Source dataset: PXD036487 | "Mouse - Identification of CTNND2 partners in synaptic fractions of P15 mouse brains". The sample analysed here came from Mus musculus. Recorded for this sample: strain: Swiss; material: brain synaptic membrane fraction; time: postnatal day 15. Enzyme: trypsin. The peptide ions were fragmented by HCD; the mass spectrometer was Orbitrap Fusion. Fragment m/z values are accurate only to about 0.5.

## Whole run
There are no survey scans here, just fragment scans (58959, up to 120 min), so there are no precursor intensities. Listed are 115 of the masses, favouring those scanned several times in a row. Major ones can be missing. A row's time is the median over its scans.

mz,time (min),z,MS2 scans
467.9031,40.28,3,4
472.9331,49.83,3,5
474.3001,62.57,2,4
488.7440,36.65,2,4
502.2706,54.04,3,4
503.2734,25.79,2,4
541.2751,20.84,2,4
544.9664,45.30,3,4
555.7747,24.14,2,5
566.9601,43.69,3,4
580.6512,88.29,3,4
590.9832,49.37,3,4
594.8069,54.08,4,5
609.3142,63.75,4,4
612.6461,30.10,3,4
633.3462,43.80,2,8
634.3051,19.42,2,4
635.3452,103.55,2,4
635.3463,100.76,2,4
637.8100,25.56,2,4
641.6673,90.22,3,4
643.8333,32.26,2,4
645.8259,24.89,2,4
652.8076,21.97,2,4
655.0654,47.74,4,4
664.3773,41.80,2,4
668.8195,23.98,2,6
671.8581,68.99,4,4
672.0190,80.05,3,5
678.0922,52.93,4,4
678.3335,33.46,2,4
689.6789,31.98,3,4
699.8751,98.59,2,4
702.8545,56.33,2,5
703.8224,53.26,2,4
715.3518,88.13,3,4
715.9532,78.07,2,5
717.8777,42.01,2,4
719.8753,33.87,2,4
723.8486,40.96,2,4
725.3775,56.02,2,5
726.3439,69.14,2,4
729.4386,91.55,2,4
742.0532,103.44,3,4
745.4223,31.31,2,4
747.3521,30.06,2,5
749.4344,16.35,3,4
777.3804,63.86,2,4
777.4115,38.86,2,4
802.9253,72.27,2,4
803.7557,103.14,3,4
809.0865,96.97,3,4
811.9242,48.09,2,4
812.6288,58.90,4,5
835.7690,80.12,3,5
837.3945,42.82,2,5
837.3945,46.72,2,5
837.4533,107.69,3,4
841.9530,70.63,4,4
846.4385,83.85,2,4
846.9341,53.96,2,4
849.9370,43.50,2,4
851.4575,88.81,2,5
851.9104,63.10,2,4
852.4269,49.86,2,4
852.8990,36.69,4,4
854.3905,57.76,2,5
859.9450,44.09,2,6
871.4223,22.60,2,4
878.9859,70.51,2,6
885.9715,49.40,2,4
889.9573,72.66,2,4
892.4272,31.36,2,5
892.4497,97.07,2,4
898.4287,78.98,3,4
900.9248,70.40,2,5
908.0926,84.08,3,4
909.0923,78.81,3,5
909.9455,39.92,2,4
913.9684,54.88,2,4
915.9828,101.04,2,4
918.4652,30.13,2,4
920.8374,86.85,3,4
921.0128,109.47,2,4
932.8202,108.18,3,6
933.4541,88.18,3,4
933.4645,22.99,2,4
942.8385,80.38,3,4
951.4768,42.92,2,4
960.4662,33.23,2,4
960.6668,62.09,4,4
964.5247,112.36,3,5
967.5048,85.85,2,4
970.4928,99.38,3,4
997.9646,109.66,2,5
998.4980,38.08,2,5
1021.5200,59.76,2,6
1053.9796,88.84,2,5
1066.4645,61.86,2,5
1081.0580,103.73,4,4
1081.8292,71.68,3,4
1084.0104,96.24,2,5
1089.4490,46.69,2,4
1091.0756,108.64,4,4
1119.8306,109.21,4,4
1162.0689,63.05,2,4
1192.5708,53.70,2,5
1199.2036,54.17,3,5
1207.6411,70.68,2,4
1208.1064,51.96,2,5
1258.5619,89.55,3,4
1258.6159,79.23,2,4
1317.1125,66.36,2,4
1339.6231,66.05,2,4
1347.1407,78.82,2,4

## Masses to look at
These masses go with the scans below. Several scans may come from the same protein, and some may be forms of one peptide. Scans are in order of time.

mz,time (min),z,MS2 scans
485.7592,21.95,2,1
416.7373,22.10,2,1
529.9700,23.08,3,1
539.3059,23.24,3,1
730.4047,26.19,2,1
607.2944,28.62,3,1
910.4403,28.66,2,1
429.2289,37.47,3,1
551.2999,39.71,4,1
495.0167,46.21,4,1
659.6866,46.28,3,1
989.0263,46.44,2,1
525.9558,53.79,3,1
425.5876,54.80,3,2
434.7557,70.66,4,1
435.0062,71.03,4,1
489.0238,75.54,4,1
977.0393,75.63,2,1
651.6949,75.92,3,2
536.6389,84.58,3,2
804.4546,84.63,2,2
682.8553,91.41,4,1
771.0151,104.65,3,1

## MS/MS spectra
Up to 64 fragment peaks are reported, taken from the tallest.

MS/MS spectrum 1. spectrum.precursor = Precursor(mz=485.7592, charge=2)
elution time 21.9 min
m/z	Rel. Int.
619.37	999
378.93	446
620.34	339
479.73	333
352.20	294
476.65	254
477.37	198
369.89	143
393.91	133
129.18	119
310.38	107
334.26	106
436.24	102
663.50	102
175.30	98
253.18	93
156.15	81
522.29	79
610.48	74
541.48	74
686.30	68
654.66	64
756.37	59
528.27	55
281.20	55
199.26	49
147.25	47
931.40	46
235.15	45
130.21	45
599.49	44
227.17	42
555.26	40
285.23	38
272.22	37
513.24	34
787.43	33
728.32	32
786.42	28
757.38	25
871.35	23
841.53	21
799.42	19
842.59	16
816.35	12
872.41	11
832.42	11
Best hit: VDHPALYR [near certain]
Source protein: Mitochondrial tRNA-specific 2-thiouridylase 1 (Trmu, Q9DAT5)
Ion assignments: {"175.30": "y1", "310.38": "y5²⁺", "334.26": "b3-H2O", "352.20": "b3", "378.93": "y6²⁺", "436.24": "y7²⁺", "476.65": "prec-H2O²⁺", "522.29": "y4", "619.37": "y5", "620.34": "y5 iso1", "756.37": "y6", "757.38": "y6 iso1", "871.35": "y7", "872.41": "y7 iso1"}

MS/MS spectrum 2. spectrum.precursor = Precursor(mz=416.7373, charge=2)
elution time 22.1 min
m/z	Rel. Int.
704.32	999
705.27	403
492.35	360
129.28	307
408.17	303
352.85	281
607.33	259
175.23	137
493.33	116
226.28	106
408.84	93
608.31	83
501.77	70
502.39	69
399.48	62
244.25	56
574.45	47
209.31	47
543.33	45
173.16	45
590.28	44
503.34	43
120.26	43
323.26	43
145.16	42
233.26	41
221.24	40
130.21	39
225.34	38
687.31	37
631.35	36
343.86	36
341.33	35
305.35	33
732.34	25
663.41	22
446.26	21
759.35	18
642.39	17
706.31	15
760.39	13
Best hit: KPDGLFR [near certain]
Source protein: Mitochondrial tRNA-specific 2-thiouridylase 1 (Trmu, Q9DAT5)
Ion assignments: {"120.26": "immonium F", "175.23": "y1", "209.31": "b2-NH3", "226.28": "b2", "305.35": "y2-NH3", "323.26": "b3-H2O", "341.33": "b3", "352.85": "y6²⁺", "408.17": "prec-H2O²⁺", "492.35": "y4", "590.28": "y5-NH3", "607.33": "y5", "608.31": "y5 iso1", "687.31": "y6-NH3", "704.32": "y6", "705.27": "y6 iso1"}

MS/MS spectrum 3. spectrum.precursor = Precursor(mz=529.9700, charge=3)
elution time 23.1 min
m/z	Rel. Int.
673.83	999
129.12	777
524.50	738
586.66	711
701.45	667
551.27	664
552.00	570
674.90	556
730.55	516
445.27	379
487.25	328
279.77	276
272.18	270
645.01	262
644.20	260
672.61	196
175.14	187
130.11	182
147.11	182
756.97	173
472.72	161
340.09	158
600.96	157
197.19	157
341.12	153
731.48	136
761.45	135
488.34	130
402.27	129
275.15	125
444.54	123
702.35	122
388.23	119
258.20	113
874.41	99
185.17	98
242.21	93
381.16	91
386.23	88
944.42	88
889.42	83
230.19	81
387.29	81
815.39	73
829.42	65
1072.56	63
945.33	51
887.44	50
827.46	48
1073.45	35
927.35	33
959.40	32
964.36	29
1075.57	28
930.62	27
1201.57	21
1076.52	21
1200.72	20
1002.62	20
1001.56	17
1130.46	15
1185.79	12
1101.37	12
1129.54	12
Best hit: KIAAENSLHHVLQK [near certain]
Source protein: Mitochondrial tRNA-specific 2-thiouridylase 1 (Trmu, Q9DAT5)
Ion assignments: {"129.12": "y1-H2O", "147.11": "y1", "242.21": "b2", "258.20": "y2-NH3", "275.15": "y2", "381.16": "y6²⁺", "388.23": "y3", "402.27": "y10³⁺", "487.25": "y4", "488.34": "y4 iso1", "551.27": "b10²⁺", "600.96": "b11²⁺", "673.83": "y12²⁺", "730.55": "y13²⁺", "761.45": "y6", "827.46": "b8", "874.41": "y7", "964.36": "b9", "1075.57": "y9", "1076.52": "y9 iso1", "1200.72": "b11"}

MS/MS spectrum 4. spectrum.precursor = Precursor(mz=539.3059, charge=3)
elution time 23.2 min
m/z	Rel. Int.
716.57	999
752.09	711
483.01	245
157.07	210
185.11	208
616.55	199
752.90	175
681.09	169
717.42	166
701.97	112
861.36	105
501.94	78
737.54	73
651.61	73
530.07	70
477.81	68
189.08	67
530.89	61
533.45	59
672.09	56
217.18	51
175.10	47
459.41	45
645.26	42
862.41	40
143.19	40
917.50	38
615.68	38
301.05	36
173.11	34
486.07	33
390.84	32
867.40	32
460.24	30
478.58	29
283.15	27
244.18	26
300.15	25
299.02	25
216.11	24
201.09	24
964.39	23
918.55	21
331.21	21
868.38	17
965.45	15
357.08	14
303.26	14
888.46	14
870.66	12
Best hit: IAAENSLHHVLQKR [near certain]
Source protein: Mitochondrial tRNA-specific 2-thiouridylase 1 (Trmu, Q9DAT5)
Ion assignments: {"157.07": "a2 or y1-H2O", "175.10": "y1", "185.11": "b2", "216.11": "y3²⁺", "303.26": "y2", "390.84": "y6²⁺", "459.41": "y7²⁺", "616.55": "y10²⁺", "681.09": "y11²⁺", "716.57": "y12²⁺", "752.09": "y13²⁺", "917.50": "y7", "918.55": "y7 iso1"}

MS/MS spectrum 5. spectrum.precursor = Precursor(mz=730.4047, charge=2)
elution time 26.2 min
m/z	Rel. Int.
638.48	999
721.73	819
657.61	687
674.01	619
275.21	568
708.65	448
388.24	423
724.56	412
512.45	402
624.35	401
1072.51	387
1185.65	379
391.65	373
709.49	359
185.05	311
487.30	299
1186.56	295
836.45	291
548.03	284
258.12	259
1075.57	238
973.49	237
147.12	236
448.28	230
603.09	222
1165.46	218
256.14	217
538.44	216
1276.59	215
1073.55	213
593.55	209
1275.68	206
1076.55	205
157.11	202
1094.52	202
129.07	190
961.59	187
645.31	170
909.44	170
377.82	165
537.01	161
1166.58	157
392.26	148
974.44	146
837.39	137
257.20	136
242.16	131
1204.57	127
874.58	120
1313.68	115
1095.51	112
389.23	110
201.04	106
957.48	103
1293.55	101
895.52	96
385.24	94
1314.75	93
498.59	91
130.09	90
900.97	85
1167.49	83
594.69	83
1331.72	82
Against scan 3, this peptide measures about 128.09 Da lighter. Recurring here: that scan's y1, y2, y3, y4, y7, y9 and y12²⁺. Shifted by that mass, divided by the ion's charge: scan 3's b9 to 836.45 (b8 here), b11 to 1072.51 (b10 here), b11²⁺ to 537.01 (b10²⁺ here).
Best hit: IAAENSLHHVLQK [near certain]
Source protein: Mitochondrial tRNA-specific 2-thiouridylase 1 (Trmu, Q9DAT5)
Ion assignments: {"129.07": "y1-H2O", "147.12": "y1", "157.11": "a2", "185.05": "b2", "256.14": "b3", "258.12": "y2-NH3", "275.21": "y2", "385.24": "b4", "388.24": "y3", "389.23": "y3 iso1", "487.30": "y4", "537.01": "b10²⁺", "538.44": "y9²⁺", "603.09": "y10²⁺", "624.35": "y5", "638.48": "y11²⁺", "657.61": "b12²⁺", "674.01": "y12²⁺", "721.73": "prec-H2O²⁺", "836.45": "b8", "837.39": "b8 iso1", "874.58": "y7", "961.59": "y8", "973.49": "b9", "974.44": "b9 iso1", "1072.51": "b10", "1073.55": "b10 iso1", "1075.57": "y9", "1076.55": "y9 iso1", "1185.65": "b11", "1186.56": "b11 iso1", "1204.57": "y10", "1275.68": "y11", "1313.68": "b12", "1314.75": "b12 iso1"}

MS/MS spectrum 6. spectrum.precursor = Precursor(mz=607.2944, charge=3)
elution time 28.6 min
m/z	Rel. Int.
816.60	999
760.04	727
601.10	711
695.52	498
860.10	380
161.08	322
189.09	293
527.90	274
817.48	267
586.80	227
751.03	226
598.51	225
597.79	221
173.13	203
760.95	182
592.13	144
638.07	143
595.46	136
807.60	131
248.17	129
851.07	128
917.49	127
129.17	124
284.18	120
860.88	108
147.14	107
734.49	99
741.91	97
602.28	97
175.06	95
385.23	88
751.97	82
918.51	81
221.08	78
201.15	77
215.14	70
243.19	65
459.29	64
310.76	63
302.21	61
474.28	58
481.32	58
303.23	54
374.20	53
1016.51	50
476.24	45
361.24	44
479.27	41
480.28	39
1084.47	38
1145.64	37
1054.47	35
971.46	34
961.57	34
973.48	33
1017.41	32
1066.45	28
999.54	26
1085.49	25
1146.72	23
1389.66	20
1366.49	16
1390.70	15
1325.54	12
Best hit: TSLEDEEVFEQKHTK [near certain]
Source protein: Mitochondrial tRNA-specific 2-thiouridylase 1 (Trmu, Q9DAT5)
Ion assignments: {"129.17": "y1-H2O", "147.14": "y1", "161.08": "a2", "189.09": "b2", "248.17": "y2", "284.18": "b3-H2O", "302.21": "b3", "385.23": "y3", "459.29": "y7²⁺", "601.10": "prec-H2O³⁺", "638.07": "y10²⁺", "695.52": "y11²⁺", "751.03": "y12-H2O²⁺", "760.04": "y12²⁺", "807.60": "y13-H2O²⁺", "816.60": "y13²⁺", "851.07": "y14-H2O²⁺", "860.10": "y14²⁺", "917.49": "y7", "918.51": "y7 iso1", "999.54": "y8-NH3", "1016.51": "y8", "1017.41": "y8 iso1", "1145.64": "y9", "1146.72": "y9 iso1", "1389.66": "y11", "1390.70": "y11 iso1"}

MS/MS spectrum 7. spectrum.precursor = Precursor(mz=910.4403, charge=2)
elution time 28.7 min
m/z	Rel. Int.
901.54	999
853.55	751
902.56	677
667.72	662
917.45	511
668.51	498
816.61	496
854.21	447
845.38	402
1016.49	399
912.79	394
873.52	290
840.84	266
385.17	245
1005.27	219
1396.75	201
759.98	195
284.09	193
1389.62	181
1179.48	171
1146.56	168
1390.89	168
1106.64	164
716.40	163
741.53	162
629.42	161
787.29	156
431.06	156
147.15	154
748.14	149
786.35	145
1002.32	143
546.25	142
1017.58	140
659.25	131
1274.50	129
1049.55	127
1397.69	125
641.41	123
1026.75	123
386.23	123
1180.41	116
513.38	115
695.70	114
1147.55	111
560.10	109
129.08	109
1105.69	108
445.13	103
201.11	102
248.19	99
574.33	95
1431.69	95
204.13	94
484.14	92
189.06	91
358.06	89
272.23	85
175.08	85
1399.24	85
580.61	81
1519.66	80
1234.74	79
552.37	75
Same neutral mass as scan 6, at another charge and at about the same time. Recurring here: that scan's y1, y2, y3, y7, y8, y11, y12²⁺ and y13²⁺.
Best hit: TSLEDEEVFEQKHTK [near certain]
Source protein: Mitochondrial tRNA-specific 2-thiouridylase 1 (Trmu, Q9DAT5)
Ion assignments: {"129.08": "y1-H2O", "147.15": "y1", "189.06": "b2", "248.19": "y2", "284.09": "b3-H2O", "385.17": "y3", "431.06": "b4", "513.38": "y4", "546.25": "b5", "641.41": "y5", "759.98": "y12²⁺", "786.35": "b7-H2O", "816.61": "y13²⁺", "901.54": "prec-H2O²⁺", "917.45": "y7", "1016.49": "y8", "1017.58": "y8 iso1", "1179.48": "b10", "1180.41": "b10 iso1", "1274.50": "y10", "1389.62": "y11"}

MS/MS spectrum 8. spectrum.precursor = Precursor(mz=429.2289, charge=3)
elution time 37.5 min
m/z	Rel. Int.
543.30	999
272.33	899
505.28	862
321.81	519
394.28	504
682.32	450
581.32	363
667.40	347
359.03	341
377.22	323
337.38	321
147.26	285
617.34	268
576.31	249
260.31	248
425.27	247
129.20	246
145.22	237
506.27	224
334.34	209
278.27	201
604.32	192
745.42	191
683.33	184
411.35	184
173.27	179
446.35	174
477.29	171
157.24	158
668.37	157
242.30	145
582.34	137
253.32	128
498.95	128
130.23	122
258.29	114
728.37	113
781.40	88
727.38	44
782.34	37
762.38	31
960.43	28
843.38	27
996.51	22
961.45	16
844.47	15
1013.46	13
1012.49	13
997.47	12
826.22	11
Best hit: RGYQVTGVFMK [near certain]
Source protein: Mitochondrial tRNA-specific 2-thiouridylase 1 (Trmu, Q9DAT5)
Ion assignments: {"129.20": "a1 or y1-H2O", "147.26": "y1", "253.32": "b4²⁺", "278.27": "y2", "377.22": "b3", "425.27": "y3", "446.35": "y8-H2O²⁺", "477.29": "a4", "505.28": "b4", "581.32": "y5", "582.34": "y5 iso1", "604.32": "b5", "682.32": "y6", "683.33": "y6 iso1", "745.42": "b7-NH3", "762.38": "b7", "781.40": "y7", "782.34": "y7 iso1", "843.38": "b8-H2O"}

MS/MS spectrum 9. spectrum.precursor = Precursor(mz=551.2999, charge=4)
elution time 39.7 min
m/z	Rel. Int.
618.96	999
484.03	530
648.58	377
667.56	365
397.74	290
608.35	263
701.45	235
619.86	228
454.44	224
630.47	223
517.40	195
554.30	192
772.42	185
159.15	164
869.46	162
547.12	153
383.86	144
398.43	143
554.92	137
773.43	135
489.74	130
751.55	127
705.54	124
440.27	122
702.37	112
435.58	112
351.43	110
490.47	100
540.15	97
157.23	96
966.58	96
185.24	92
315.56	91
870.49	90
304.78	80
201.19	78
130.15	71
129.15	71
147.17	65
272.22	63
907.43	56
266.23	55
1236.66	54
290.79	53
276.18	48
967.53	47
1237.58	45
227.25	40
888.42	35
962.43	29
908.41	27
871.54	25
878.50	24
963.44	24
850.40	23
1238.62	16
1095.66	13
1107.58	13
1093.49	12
Best hit: TNRVHWIAEEPPAALVRDK [near certain]
Source protein: Mitochondrial tRNA-specific 2-thiouridylase 1 (Trmu, Q9DAT5)
Ion assignments: {"129.15": "y1-H2O", "130.15": "y1-NH3", "147.17": "y1", "159.15": "immonium W", "304.78": "b5²⁺", "351.43": "y6²⁺", "397.74": "b6²⁺", "435.58": "y8²⁺", "454.44": "b7²⁺", "484.03": "y9²⁺", "489.74": "b8²⁺", "517.40": "y4", "547.12": "prec-H2O⁴⁺", "554.30": "b9²⁺", "608.35": "b5", "618.96": "b10²⁺", "630.47": "y5", "648.58": "y12²⁺", "667.56": "b11²⁺", "701.45": "y6", "702.37": "y6 iso1", "751.55": "b13²⁺", "772.42": "y7", "869.46": "y8", "870.49": "y8 iso1", "907.43": "b7", "908.41": "b7 iso1", "966.58": "y9", "967.53": "y9 iso1", "1095.66": "y10", "1107.58": "b9", "1236.66": "b10", "1237.58": "b10 iso1"}

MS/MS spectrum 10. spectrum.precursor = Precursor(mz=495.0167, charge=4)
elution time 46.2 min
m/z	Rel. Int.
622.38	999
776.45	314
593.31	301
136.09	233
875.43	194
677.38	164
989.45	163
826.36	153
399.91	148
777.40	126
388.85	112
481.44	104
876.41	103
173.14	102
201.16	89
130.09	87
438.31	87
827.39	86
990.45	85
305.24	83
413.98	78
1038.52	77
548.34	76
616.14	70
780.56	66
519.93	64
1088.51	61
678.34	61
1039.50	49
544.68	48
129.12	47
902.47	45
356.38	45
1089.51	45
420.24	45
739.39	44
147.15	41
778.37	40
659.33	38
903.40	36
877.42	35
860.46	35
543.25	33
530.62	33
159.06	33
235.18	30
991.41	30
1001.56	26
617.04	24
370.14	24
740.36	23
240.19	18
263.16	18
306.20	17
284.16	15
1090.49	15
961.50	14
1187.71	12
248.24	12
Best hit: ISGLREPWYVVEKDGTK [near certain]
Source protein: Mitochondrial tRNA-specific 2-thiouridylase 1 (Trmu, Q9DAT5)
Ion assignments: {"129.12": "y1-H2O", "130.09": "y1-NH3", "136.09": "immonium Y", "147.15": "y1", "159.06": "immonium W", "173.14": "a2", "201.16": "b2", "248.24": "y2", "305.24": "y3", "388.85": "y7²⁺", "420.24": "y4", "438.31": "y8²⁺", "519.93": "y9²⁺", "548.34": "y5", "593.31": "y15³⁺", "622.38": "y16³⁺", "659.33": "y6-H2O", "677.38": "y6", "678.34": "y6 iso1", "776.45": "y7", "777.40": "y7 iso1", "860.46": "y14²⁺", "875.43": "y8", "876.41": "y8 iso1", "1038.52": "y9", "1039.50": "y9 iso1"}

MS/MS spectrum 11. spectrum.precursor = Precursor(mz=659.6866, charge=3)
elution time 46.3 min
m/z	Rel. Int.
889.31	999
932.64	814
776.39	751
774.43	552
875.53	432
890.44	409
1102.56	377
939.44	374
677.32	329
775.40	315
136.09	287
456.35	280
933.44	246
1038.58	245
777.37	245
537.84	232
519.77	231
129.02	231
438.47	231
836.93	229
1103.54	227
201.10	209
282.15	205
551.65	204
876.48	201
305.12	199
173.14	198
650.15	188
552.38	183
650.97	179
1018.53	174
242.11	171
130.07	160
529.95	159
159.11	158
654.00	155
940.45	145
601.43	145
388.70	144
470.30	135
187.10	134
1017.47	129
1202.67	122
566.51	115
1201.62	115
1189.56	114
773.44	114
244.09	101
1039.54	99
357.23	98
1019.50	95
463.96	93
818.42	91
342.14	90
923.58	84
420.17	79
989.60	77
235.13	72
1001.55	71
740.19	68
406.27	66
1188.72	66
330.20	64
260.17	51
The same neutral mass as scan 10, at another charge and at about the same time. Shared peaks include that scan's y4, y6, y7, y7²⁺, y8, y8²⁺, y9 and y9²⁺.
Best hit: ISGLREPWYVVEKDGTK [near certain]
Source protein: Mitochondrial tRNA-specific 2-thiouridylase 1 (Trmu, Q9DAT5)
Ion assignments: {"136.09": "immonium Y", "159.11": "immonium W", "173.14": "a2", "201.10": "b2", "305.12": "y3", "330.20": "y6-H2O²⁺", "388.70": "y7²⁺", "420.17": "y4", "438.47": "y8²⁺", "470.30": "b8²⁺", "519.77": "y9²⁺", "551.65": "b9²⁺", "601.43": "b10²⁺", "654.00": "prec-H2O³⁺", "677.32": "y6", "776.39": "y7", "777.37": "y7 iso1", "836.93": "b14²⁺", "875.53": "y8", "876.48": "y8 iso1", "889.31": "y15²⁺", "923.58": "y16-H2O²⁺", "932.64": "y16²⁺", "939.44": "b8", "940.45": "b8 iso1", "1038.58": "y9", "1039.54": "y9 iso1", "1102.56": "b9", "1103.54": "b9 iso1", "1201.62": "b10"}

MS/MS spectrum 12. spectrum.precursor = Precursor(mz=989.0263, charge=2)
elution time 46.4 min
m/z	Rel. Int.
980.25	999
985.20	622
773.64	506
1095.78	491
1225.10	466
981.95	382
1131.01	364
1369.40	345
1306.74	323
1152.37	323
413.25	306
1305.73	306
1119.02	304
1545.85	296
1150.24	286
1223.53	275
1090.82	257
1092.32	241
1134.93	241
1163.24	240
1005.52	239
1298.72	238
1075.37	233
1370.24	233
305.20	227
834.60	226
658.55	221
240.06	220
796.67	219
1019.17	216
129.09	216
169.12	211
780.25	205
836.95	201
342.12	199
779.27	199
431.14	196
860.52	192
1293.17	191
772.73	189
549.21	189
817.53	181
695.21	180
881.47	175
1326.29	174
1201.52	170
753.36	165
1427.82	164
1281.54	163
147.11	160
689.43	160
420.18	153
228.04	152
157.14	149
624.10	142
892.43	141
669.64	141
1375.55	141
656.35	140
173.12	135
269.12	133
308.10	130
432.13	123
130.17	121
Same neutral mass as scan 11, at another charge and at about the same time. Shared peaks include that scan's b10, b14²⁺, y3 and y4.
Best hit: ISGLREPWYVVEKDGTK [very likely]
Source protein: Mitochondrial tRNA-specific 2-thiouridylase 1 (Trmu, Q9DAT5)
Ion assignments: {"129.09": "y1-H2O", "147.11": "y1", "173.12": "a2", "240.06": "b3-H2O", "305.20": "y3", "420.18": "y4", "656.35": "b6", "753.36": "b7", "836.95": "b14²⁺", "860.52": "y14²⁺", "980.25": "prec-H2O²⁺", "1201.52": "b10"}

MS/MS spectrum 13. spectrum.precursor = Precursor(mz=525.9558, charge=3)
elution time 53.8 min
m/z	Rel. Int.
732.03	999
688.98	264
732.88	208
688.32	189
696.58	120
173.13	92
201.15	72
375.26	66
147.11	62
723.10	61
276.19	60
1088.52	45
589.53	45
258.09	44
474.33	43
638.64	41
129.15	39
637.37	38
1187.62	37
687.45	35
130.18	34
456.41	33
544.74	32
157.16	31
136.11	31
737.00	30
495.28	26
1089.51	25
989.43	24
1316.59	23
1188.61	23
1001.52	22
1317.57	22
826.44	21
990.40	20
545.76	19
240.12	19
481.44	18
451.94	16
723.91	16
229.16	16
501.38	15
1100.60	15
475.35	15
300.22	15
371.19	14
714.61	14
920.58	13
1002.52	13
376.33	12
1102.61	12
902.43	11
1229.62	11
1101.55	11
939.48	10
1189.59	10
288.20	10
Relative to scan 10, the neutral mass is about 401.19 Da lighter. Shared peaks include scan 10's b2 and y1. Moved by the same mass: scan 10's y6 to 276.19 (y2 here), y7 to 375.26 (y3 here), y8 to 474.33 (y4 here), y9 to 637.37 (y5 here).
Best hit: ISGLREPWYVVEK [near certain]
Source protein: Mitochondrial tRNA-specific 2-thiouridylase 1 (Trmu, Q9DAT5)
Ion assignments: {"129.15": "y1-H2O", "136.11": "immonium Y", "147.11": "y1", "173.13": "a2", "201.15": "b2", "276.19": "y2", "375.26": "y3", "376.33": "y3 iso1", "474.33": "y4", "475.35": "y4 iso1", "637.37": "y5", "688.32": "y11²⁺", "723.10": "y12-H2O²⁺", "732.03": "y12²⁺", "920.58": "y7", "939.48": "b8", "1102.61": "b9", "1187.62": "y9-H2O"}

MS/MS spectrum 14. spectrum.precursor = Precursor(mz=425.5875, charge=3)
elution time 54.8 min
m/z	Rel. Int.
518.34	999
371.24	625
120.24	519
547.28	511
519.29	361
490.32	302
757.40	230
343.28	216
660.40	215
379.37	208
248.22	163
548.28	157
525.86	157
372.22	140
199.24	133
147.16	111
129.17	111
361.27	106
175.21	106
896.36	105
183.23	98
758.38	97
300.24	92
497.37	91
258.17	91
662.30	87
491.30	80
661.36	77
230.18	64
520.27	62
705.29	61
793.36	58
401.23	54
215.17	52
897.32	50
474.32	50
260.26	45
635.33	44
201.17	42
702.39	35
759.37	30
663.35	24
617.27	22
Best hit: RTIFPLGELTK [near certain]
Source protein: Mitochondrial tRNA-specific 2-thiouridylase 1 (Trmu, Q9DAT5)
Ion assignments: {"120.24": "immonium F", "129.17": "a1 or y1-H2O", "147.16": "y1", "248.22": "y2", "258.17": "b2", "343.28": "a3 or y3-H2O", "361.27": "y3", "371.24": "b3", "372.22": "b3 iso1", "379.37": "y7²⁺", "490.32": "y4", "491.30": "y4 iso1", "518.34": "b4", "519.29": "b4 iso1", "547.28": "y5", "548.28": "y5 iso1", "660.40": "y6", "661.36": "y6 iso1", "757.40": "y7", "758.38": "y7 iso1"}

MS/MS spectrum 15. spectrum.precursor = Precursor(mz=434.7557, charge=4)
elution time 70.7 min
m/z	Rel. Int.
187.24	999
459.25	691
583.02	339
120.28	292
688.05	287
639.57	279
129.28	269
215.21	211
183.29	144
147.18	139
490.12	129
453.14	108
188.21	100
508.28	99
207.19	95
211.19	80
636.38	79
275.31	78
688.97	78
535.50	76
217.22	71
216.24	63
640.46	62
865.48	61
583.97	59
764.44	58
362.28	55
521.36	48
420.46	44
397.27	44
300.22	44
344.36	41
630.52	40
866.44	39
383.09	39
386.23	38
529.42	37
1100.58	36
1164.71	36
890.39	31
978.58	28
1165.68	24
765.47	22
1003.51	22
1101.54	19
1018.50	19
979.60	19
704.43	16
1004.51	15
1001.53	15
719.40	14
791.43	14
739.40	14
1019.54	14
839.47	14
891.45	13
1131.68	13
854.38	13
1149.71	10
Best hit: TIFPLGELTKDFVKK [near certain]
Source protein: Mitochondrial tRNA-specific 2-thiouridylase 1 (Trmu, Q9DAT5)
Ion assignments: {"120.28": "immonium F", "129.28": "y1-H2O or y2-H2O²⁺", "147.18": "y1", "187.24": "a2", "215.21": "b2", "275.31": "y2", "362.28": "b3", "453.14": "y12-H2O³⁺", "459.25": "b4", "490.12": "y8²⁺", "508.28": "y13³⁺", "521.36": "y4", "583.02": "y10²⁺", "630.52": "y11-H2O²⁺", "636.38": "y5", "639.57": "y11²⁺", "688.05": "y12²⁺", "764.44": "y6", "765.47": "y6 iso1", "865.48": "y7", "866.44": "y7 iso1", "978.58": "y8", "979.60": "y8 iso1", "1100.58": "b10", "1101.54": "b10 iso1", "1164.71": "y10", "1165.68": "y10 iso1"}

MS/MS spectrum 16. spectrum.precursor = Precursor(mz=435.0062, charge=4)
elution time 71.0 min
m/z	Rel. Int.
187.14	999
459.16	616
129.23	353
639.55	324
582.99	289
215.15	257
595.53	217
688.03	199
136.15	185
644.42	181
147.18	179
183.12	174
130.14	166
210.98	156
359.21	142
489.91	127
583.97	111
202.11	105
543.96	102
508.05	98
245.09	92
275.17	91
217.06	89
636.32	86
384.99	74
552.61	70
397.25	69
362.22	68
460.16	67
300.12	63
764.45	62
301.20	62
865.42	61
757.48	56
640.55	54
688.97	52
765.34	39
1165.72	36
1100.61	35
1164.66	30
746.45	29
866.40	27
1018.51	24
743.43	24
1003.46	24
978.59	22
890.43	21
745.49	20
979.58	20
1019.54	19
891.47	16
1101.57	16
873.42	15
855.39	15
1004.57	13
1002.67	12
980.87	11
Best hit: TIFPLGELTKDFVKK selected as M+1 [near certain]
Source protein: Mitochondrial tRNA-specific 2-thiouridylase 1 (Trmu, Q9DAT5)
Ion assignments: {"147.18": "y1", "187.14": "a2", "215.15": "b2", "275.17": "y2", "362.22": "b3", "459.16": "b4 or y12³⁺", "489.91": "y8²⁺", "508.05": "y13³⁺", "582.99": "y10²⁺", "636.32": "y5", "639.55": "y11²⁺", "688.03": "y12²⁺", "746.45": "y6-H2O", "764.45": "y6", "765.34": "y6 iso1", "865.42": "y7", "866.40": "y7 iso1", "978.59": "y8", "1100.61": "b10", "1101.57": "b10 iso1", "1164.66": "y10"}

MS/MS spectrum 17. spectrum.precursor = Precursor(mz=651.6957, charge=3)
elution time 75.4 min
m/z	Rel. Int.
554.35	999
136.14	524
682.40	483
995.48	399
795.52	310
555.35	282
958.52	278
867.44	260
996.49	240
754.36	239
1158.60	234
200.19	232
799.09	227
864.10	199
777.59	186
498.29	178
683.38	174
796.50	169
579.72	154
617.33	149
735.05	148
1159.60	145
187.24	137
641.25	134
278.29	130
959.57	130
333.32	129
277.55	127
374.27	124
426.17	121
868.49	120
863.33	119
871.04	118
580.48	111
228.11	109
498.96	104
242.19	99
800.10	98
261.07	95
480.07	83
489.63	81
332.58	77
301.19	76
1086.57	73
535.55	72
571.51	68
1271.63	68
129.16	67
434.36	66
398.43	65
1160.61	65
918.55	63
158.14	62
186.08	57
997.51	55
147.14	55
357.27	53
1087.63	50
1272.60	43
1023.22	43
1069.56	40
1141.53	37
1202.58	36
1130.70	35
Best hit: NLEHFLLQYLQPRPGK [near certain]
Source protein: Mitochondrial tRNA-specific 2-thiouridylase 1 (Trmu, Q9DAT5)
Ion assignments: {"129.16": "y1-H2O", "136.14": "immonium Y", "147.14": "y1", "186.08": "y2-H2O", "200.19": "a2", "228.11": "b2", "277.55": "y5²⁺", "301.19": "y3", "357.27": "b3", "398.43": "y7²⁺", "434.36": "b7²⁺", "480.07": "y8²⁺", "498.29": "b8²⁺", "554.35": "y5", "555.35": "y5 iso1", "579.72": "b9²⁺", "641.25": "b5", "682.40": "y6", "683.38": "y6 iso1", "754.36": "b6", "795.52": "y7", "796.50": "y7 iso1", "799.09": "y13²⁺", "863.33": "y14²⁺", "867.44": "b7", "868.49": "b7 iso1", "958.52": "y8", "959.57": "y8 iso1", "995.48": "b8", "996.49": "b8 iso1", "1069.56": "y9-NH3", "1086.57": "y9", "1087.63": "y9 iso1", "1141.53": "b9-NH3", "1158.60": "b9", "1159.60": "b9 iso1", "1271.63": "b10", "1272.60": "b10 iso1"}

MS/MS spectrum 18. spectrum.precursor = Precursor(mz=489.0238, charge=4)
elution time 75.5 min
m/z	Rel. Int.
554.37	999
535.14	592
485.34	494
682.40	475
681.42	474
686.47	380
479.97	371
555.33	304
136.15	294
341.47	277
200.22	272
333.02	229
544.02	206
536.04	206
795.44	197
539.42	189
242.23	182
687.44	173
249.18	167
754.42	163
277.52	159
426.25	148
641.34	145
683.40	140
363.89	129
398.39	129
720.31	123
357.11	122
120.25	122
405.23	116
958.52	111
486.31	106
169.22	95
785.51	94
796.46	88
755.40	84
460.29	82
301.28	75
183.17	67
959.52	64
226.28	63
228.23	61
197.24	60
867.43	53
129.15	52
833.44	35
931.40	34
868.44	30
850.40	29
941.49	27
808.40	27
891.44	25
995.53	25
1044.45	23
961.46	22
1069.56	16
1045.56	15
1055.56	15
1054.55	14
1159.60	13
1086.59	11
Same neutral mass as scan 17, at another charge and at about the same time. Recurring here: that scan's y3, y5, y6, y7, y7²⁺, y8, y8²⁺ and y9.
Best hit: NLEHFLLQYLQPRPGK [near certain]
Source protein: Mitochondrial tRNA-specific 2-thiouridylase 1 (Trmu, Q9DAT5)
Ion assignments: {"120.25": "immonium F", "129.15": "y1-H2O", "136.15": "immonium Y", "200.22": "a2", "228.23": "b2", "301.28": "y3", "357.11": "b3", "398.39": "y7²⁺", "479.97": "y8²⁺", "544.02": "y9²⁺", "554.37": "y5", "555.33": "y5 iso1", "641.34": "b5", "682.40": "y6", "683.40": "y6 iso1", "754.42": "b6", "755.40": "b6 iso1", "795.44": "y7", "796.46": "y7 iso1", "850.40": "b7-NH3", "867.43": "b7", "868.44": "b7 iso1", "941.49": "y8-NH3", "958.52": "y8", "959.52": "y8 iso1", "995.53": "b8", "1086.59": "y9"}

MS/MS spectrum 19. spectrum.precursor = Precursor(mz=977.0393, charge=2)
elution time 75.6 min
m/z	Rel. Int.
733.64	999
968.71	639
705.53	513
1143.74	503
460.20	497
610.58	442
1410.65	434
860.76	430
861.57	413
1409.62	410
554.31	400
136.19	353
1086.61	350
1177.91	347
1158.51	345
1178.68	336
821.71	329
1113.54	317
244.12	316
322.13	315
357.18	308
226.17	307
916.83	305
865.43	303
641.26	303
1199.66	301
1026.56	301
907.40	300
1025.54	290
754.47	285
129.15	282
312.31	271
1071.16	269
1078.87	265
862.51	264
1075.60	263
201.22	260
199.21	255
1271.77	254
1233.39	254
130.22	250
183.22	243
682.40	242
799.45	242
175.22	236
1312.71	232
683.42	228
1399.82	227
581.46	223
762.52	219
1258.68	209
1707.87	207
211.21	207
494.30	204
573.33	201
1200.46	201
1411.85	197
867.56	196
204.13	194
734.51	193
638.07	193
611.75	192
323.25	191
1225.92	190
The same neutral mass as scan 17, at another charge and at about the same time. Recurring here: scan 17's b6, b7, b9, b10, y5, y6, y9 and y13²⁺.
Best hit: NLEHFLLQYLQPRPGK [near certain]
Source protein: Mitochondrial tRNA-specific 2-thiouridylase 1 (Trmu, Q9DAT5)
Ion assignments: {"129.15": "y1-H2O", "136.19": "immonium Y", "204.13": "y2", "211.21": "b2-NH3", "357.18": "b3", "494.30": "b4", "554.31": "y5", "641.26": "b5", "682.40": "y6", "754.47": "b6", "799.45": "y13²⁺", "867.56": "b7", "1086.61": "y9", "1158.51": "b9", "1199.66": "y10", "1271.77": "b10", "1312.71": "y11", "1399.82": "b11", "1707.87": "y14-H2O"}

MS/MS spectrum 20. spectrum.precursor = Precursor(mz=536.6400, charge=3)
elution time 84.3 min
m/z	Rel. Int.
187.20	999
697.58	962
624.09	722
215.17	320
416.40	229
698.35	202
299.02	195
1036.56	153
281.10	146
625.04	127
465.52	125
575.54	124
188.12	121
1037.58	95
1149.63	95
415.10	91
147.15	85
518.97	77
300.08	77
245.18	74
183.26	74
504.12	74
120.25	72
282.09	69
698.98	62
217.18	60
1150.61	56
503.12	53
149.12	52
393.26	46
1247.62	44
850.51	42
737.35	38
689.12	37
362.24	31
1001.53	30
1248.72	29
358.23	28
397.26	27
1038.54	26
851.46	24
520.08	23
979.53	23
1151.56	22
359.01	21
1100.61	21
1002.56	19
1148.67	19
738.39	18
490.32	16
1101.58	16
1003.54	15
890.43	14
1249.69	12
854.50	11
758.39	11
Against scan 15, the neutral mass is about 128.10 Da lighter. The peaks in common include that scan's b2, b3, b10 and y1. Shifted by that mass, divided by the ion's charge: that scan's y4 to 393.26 (y3 here), y7 to 737.35 (y6 here), y8 to 850.51 (y7 here), y10 to 1036.56 (y9 here), y10²⁺ to 518.97 (y9²⁺ here).
Best hit: TIFPLGELTKDFVK [near certain]
Source protein: Mitochondrial tRNA-specific 2-thiouridylase 1 (Trmu, Q9DAT5)
Ion assignments: {"120.25": "immonium F", "147.15": "y1", "187.20": "a2", "215.17": "b2", "362.24": "b3", "393.26": "y3", "416.40": "y11³⁺", "465.52": "y12³⁺", "503.12": "y13³⁺", "518.97": "y9²⁺", "575.54": "y10²⁺", "624.09": "y11²⁺", "697.58": "y12²⁺", "737.35": "y6", "738.39": "y6 iso1", "758.39": "b7", "850.51": "y7", "851.46": "y7 iso1", "979.53": "y8", "1036.56": "y9", "1037.58": "y9 iso1", "1100.61": "b10", "1101.58": "b10 iso1", "1149.63": "y10", "1150.61": "y10 iso1"}

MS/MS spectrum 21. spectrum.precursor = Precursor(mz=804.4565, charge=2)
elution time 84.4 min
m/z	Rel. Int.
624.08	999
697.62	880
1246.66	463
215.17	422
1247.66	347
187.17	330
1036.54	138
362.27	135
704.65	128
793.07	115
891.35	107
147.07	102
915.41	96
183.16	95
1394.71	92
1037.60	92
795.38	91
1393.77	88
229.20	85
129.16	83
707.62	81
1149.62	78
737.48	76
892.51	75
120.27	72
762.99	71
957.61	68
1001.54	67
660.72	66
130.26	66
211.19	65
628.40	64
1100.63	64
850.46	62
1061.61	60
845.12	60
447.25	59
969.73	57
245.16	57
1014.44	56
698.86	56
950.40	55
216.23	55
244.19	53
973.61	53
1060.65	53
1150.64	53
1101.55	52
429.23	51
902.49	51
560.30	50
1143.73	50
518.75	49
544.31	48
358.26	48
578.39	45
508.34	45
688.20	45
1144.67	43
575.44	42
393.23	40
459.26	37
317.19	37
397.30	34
The same neutral mass as scan 20, at another charge and at about the same time. Shared peaks include that scan's y6, y7, y9, y9²⁺, y10, y10²⁺, y11²⁺ and y12²⁺.
Best hit: TIFPLGELTKDFVK [near certain]
Source protein: Mitochondrial tRNA-specific 2-thiouridylase 1 (Trmu, Q9DAT5)
Ion assignments: {"129.16": "y1-H2O", "147.07": "y1", "187.17": "a2", "215.17": "b2", "229.20": "y2-NH3", "362.27": "b3", "393.23": "y3", "459.26": "b4", "508.34": "y4", "518.75": "y9²⁺", "544.31": "a5", "575.44": "y10²⁺", "624.08": "y11²⁺", "697.62": "y12²⁺", "737.48": "y6", "795.38": "prec-H2O²⁺", "850.46": "y7", "1036.54": "y9", "1037.60": "y9 iso1", "1100.63": "b10", "1101.55": "b10 iso1", "1149.62": "y10", "1150.64": "y10 iso1", "1246.66": "y11", "1247.66": "y11 iso1", "1393.77": "y12", "1394.71": "y12 iso1"}

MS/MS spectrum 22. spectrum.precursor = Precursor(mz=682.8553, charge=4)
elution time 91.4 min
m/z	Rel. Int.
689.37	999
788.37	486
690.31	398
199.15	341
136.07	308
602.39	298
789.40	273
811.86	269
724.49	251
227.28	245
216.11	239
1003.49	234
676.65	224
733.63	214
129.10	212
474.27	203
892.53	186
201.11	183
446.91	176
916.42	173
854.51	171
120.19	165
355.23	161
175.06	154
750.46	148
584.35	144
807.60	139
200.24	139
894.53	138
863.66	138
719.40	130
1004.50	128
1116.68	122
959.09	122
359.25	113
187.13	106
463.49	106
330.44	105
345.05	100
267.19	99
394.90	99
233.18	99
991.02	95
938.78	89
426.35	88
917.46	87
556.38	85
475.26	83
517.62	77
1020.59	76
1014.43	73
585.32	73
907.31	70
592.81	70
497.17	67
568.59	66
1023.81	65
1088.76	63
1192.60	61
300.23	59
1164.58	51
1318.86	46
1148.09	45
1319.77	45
Best hit: LLQAADSFKDQTFFLSQVSQDALR [near certain]
Source protein: Mitochondrial tRNA-specific 2-thiouridylase 1 (Trmu, Q9DAT5)
Ion assignments: {"120.19": "immonium F", "175.06": "y1", "199.15": "a2", "227.28": "b2", "355.23": "b3", "359.25": "y3", "394.90": "y7²⁺", "426.35": "b4", "474.27": "y4", "475.26": "y4 iso1", "497.17": "b5", "584.35": "y5-H2O or a6", "602.39": "y5", "689.37": "y6", "690.31": "y6 iso1", "724.49": "b13-H2O²⁺", "733.63": "b13²⁺", "788.37": "y7", "789.40": "y7 iso1", "854.51": "b15-H2O²⁺", "863.66": "b15²⁺", "907.31": "b16²⁺", "916.42": "y8", "917.46": "y8 iso1", "1003.49": "y9", "1004.50": "y9 iso1", "1020.59": "b18²⁺", "1116.68": "y10 or y19²⁺", "1318.86": "b12", "1319.77": "b12 iso1"}

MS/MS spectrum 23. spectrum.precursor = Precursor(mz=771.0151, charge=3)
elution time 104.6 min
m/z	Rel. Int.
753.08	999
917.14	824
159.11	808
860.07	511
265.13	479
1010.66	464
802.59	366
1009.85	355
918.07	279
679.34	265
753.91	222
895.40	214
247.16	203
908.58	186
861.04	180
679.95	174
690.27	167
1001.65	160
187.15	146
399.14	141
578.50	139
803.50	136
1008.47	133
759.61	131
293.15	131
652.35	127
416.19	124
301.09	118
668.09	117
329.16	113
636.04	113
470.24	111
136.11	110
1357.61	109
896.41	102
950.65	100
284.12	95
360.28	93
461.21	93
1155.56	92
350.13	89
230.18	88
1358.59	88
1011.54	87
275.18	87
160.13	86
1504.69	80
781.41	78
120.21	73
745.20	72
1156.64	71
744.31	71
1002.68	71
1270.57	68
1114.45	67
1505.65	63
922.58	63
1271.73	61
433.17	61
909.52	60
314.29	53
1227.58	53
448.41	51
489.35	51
Best hit: EYWNDVFSDFLNEYEKGR [near certain]
Source protein: Mitochondrial tRNA-specific 2-thiouridylase 1 (Trmu, Q9DAT5)
Ion assignments: {"120.21": "immonium F", "136.11": "immonium Y", "159.11": "immonium W", "265.13": "a2", "275.18": "b2-H2O", "293.15": "b2", "360.28": "y3", "448.41": "y7²⁺", "461.21": "b3-H2O", "489.35": "y4", "578.50": "y9²⁺", "636.04": "y10²⁺", "652.35": "y5", "679.34": "y11²⁺", "690.27": "b5-H2O", "753.08": "y12²⁺", "781.41": "y6", "802.59": "y13²⁺", "860.07": "y14²⁺", "895.40": "y7", "896.41": "y7 iso1", "917.14": "y15²⁺", "1008.47": "y8", "1009.85": "y16²⁺", "1155.56": "y9", "1156.64": "y9 iso1", "1270.57": "y10", "1271.73": "y10 iso1", "1357.61": "y11", "1358.59": "y11 iso1", "1504.69": "y12", "1505.65": "y12 iso1"}

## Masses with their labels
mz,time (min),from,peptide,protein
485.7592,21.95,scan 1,VDHPALYR,Trmu
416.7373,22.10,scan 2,KPDGLFR,Trmu
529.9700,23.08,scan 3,KIAAENSLHHVLQK,Trmu
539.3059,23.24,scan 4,IAAENSLHHVLQKR,Trmu
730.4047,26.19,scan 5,IAAENSLHHVLQK,Trmu
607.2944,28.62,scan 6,TSLEDEEVFEQKHTK,Trmu
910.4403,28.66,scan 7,TSLEDEEVFEQKHTK,Trmu
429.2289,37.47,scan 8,RGYQVTGVFMK,Trmu
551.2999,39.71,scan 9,TNRVHWIAEEPPAALVRDK,Trmu
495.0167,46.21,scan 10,ISGLREPWYVVEKDGTK,Trmu
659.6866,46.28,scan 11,ISGLREPWYVVEKDGTK,Trmu
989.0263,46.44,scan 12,ISGLREPWYVVEKDGTK,Trmu
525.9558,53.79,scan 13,ISGLREPWYVVEK,Trmu
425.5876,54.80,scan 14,RTIFPLGELTK,Trmu
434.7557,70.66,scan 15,TIFPLGELTKDFVKK,Trmu
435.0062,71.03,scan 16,TIFPLGELTKDFVKK selected as M+1,Trmu
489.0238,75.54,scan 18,NLEHFLLQYLQPRPGK,Trmu
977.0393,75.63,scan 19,NLEHFLLQYLQPRPGK,Trmu
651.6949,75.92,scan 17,NLEHFLLQYLQPRPGK,Trmu
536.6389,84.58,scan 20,TIFPLGELTKDFVK,Trmu
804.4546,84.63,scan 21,TIFPLGELTKDFVK,Trmu
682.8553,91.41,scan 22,LLQAADSFKDQTFFLSQVSQDALR,Trmu
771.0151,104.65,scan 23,EYWNDVFSDFLNEYEKGR,Trmu

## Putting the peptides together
- Scans 1, 2, 3, 4, 5, 6, 7, 8, 9, 10, 11, 12, 13, 14, 15, 16, 17, 18, 19, 20, 21, 22 and 23: 16 peptides of Mitochondrial tRNA-specific 2-thiouridylase 1 (Trmu, Q9DAT5). These scans cover residues 27-37, 76-93, 131-152, 163-216, 228-243, 270-286, 295-302 and 307-325 of its 417 residues.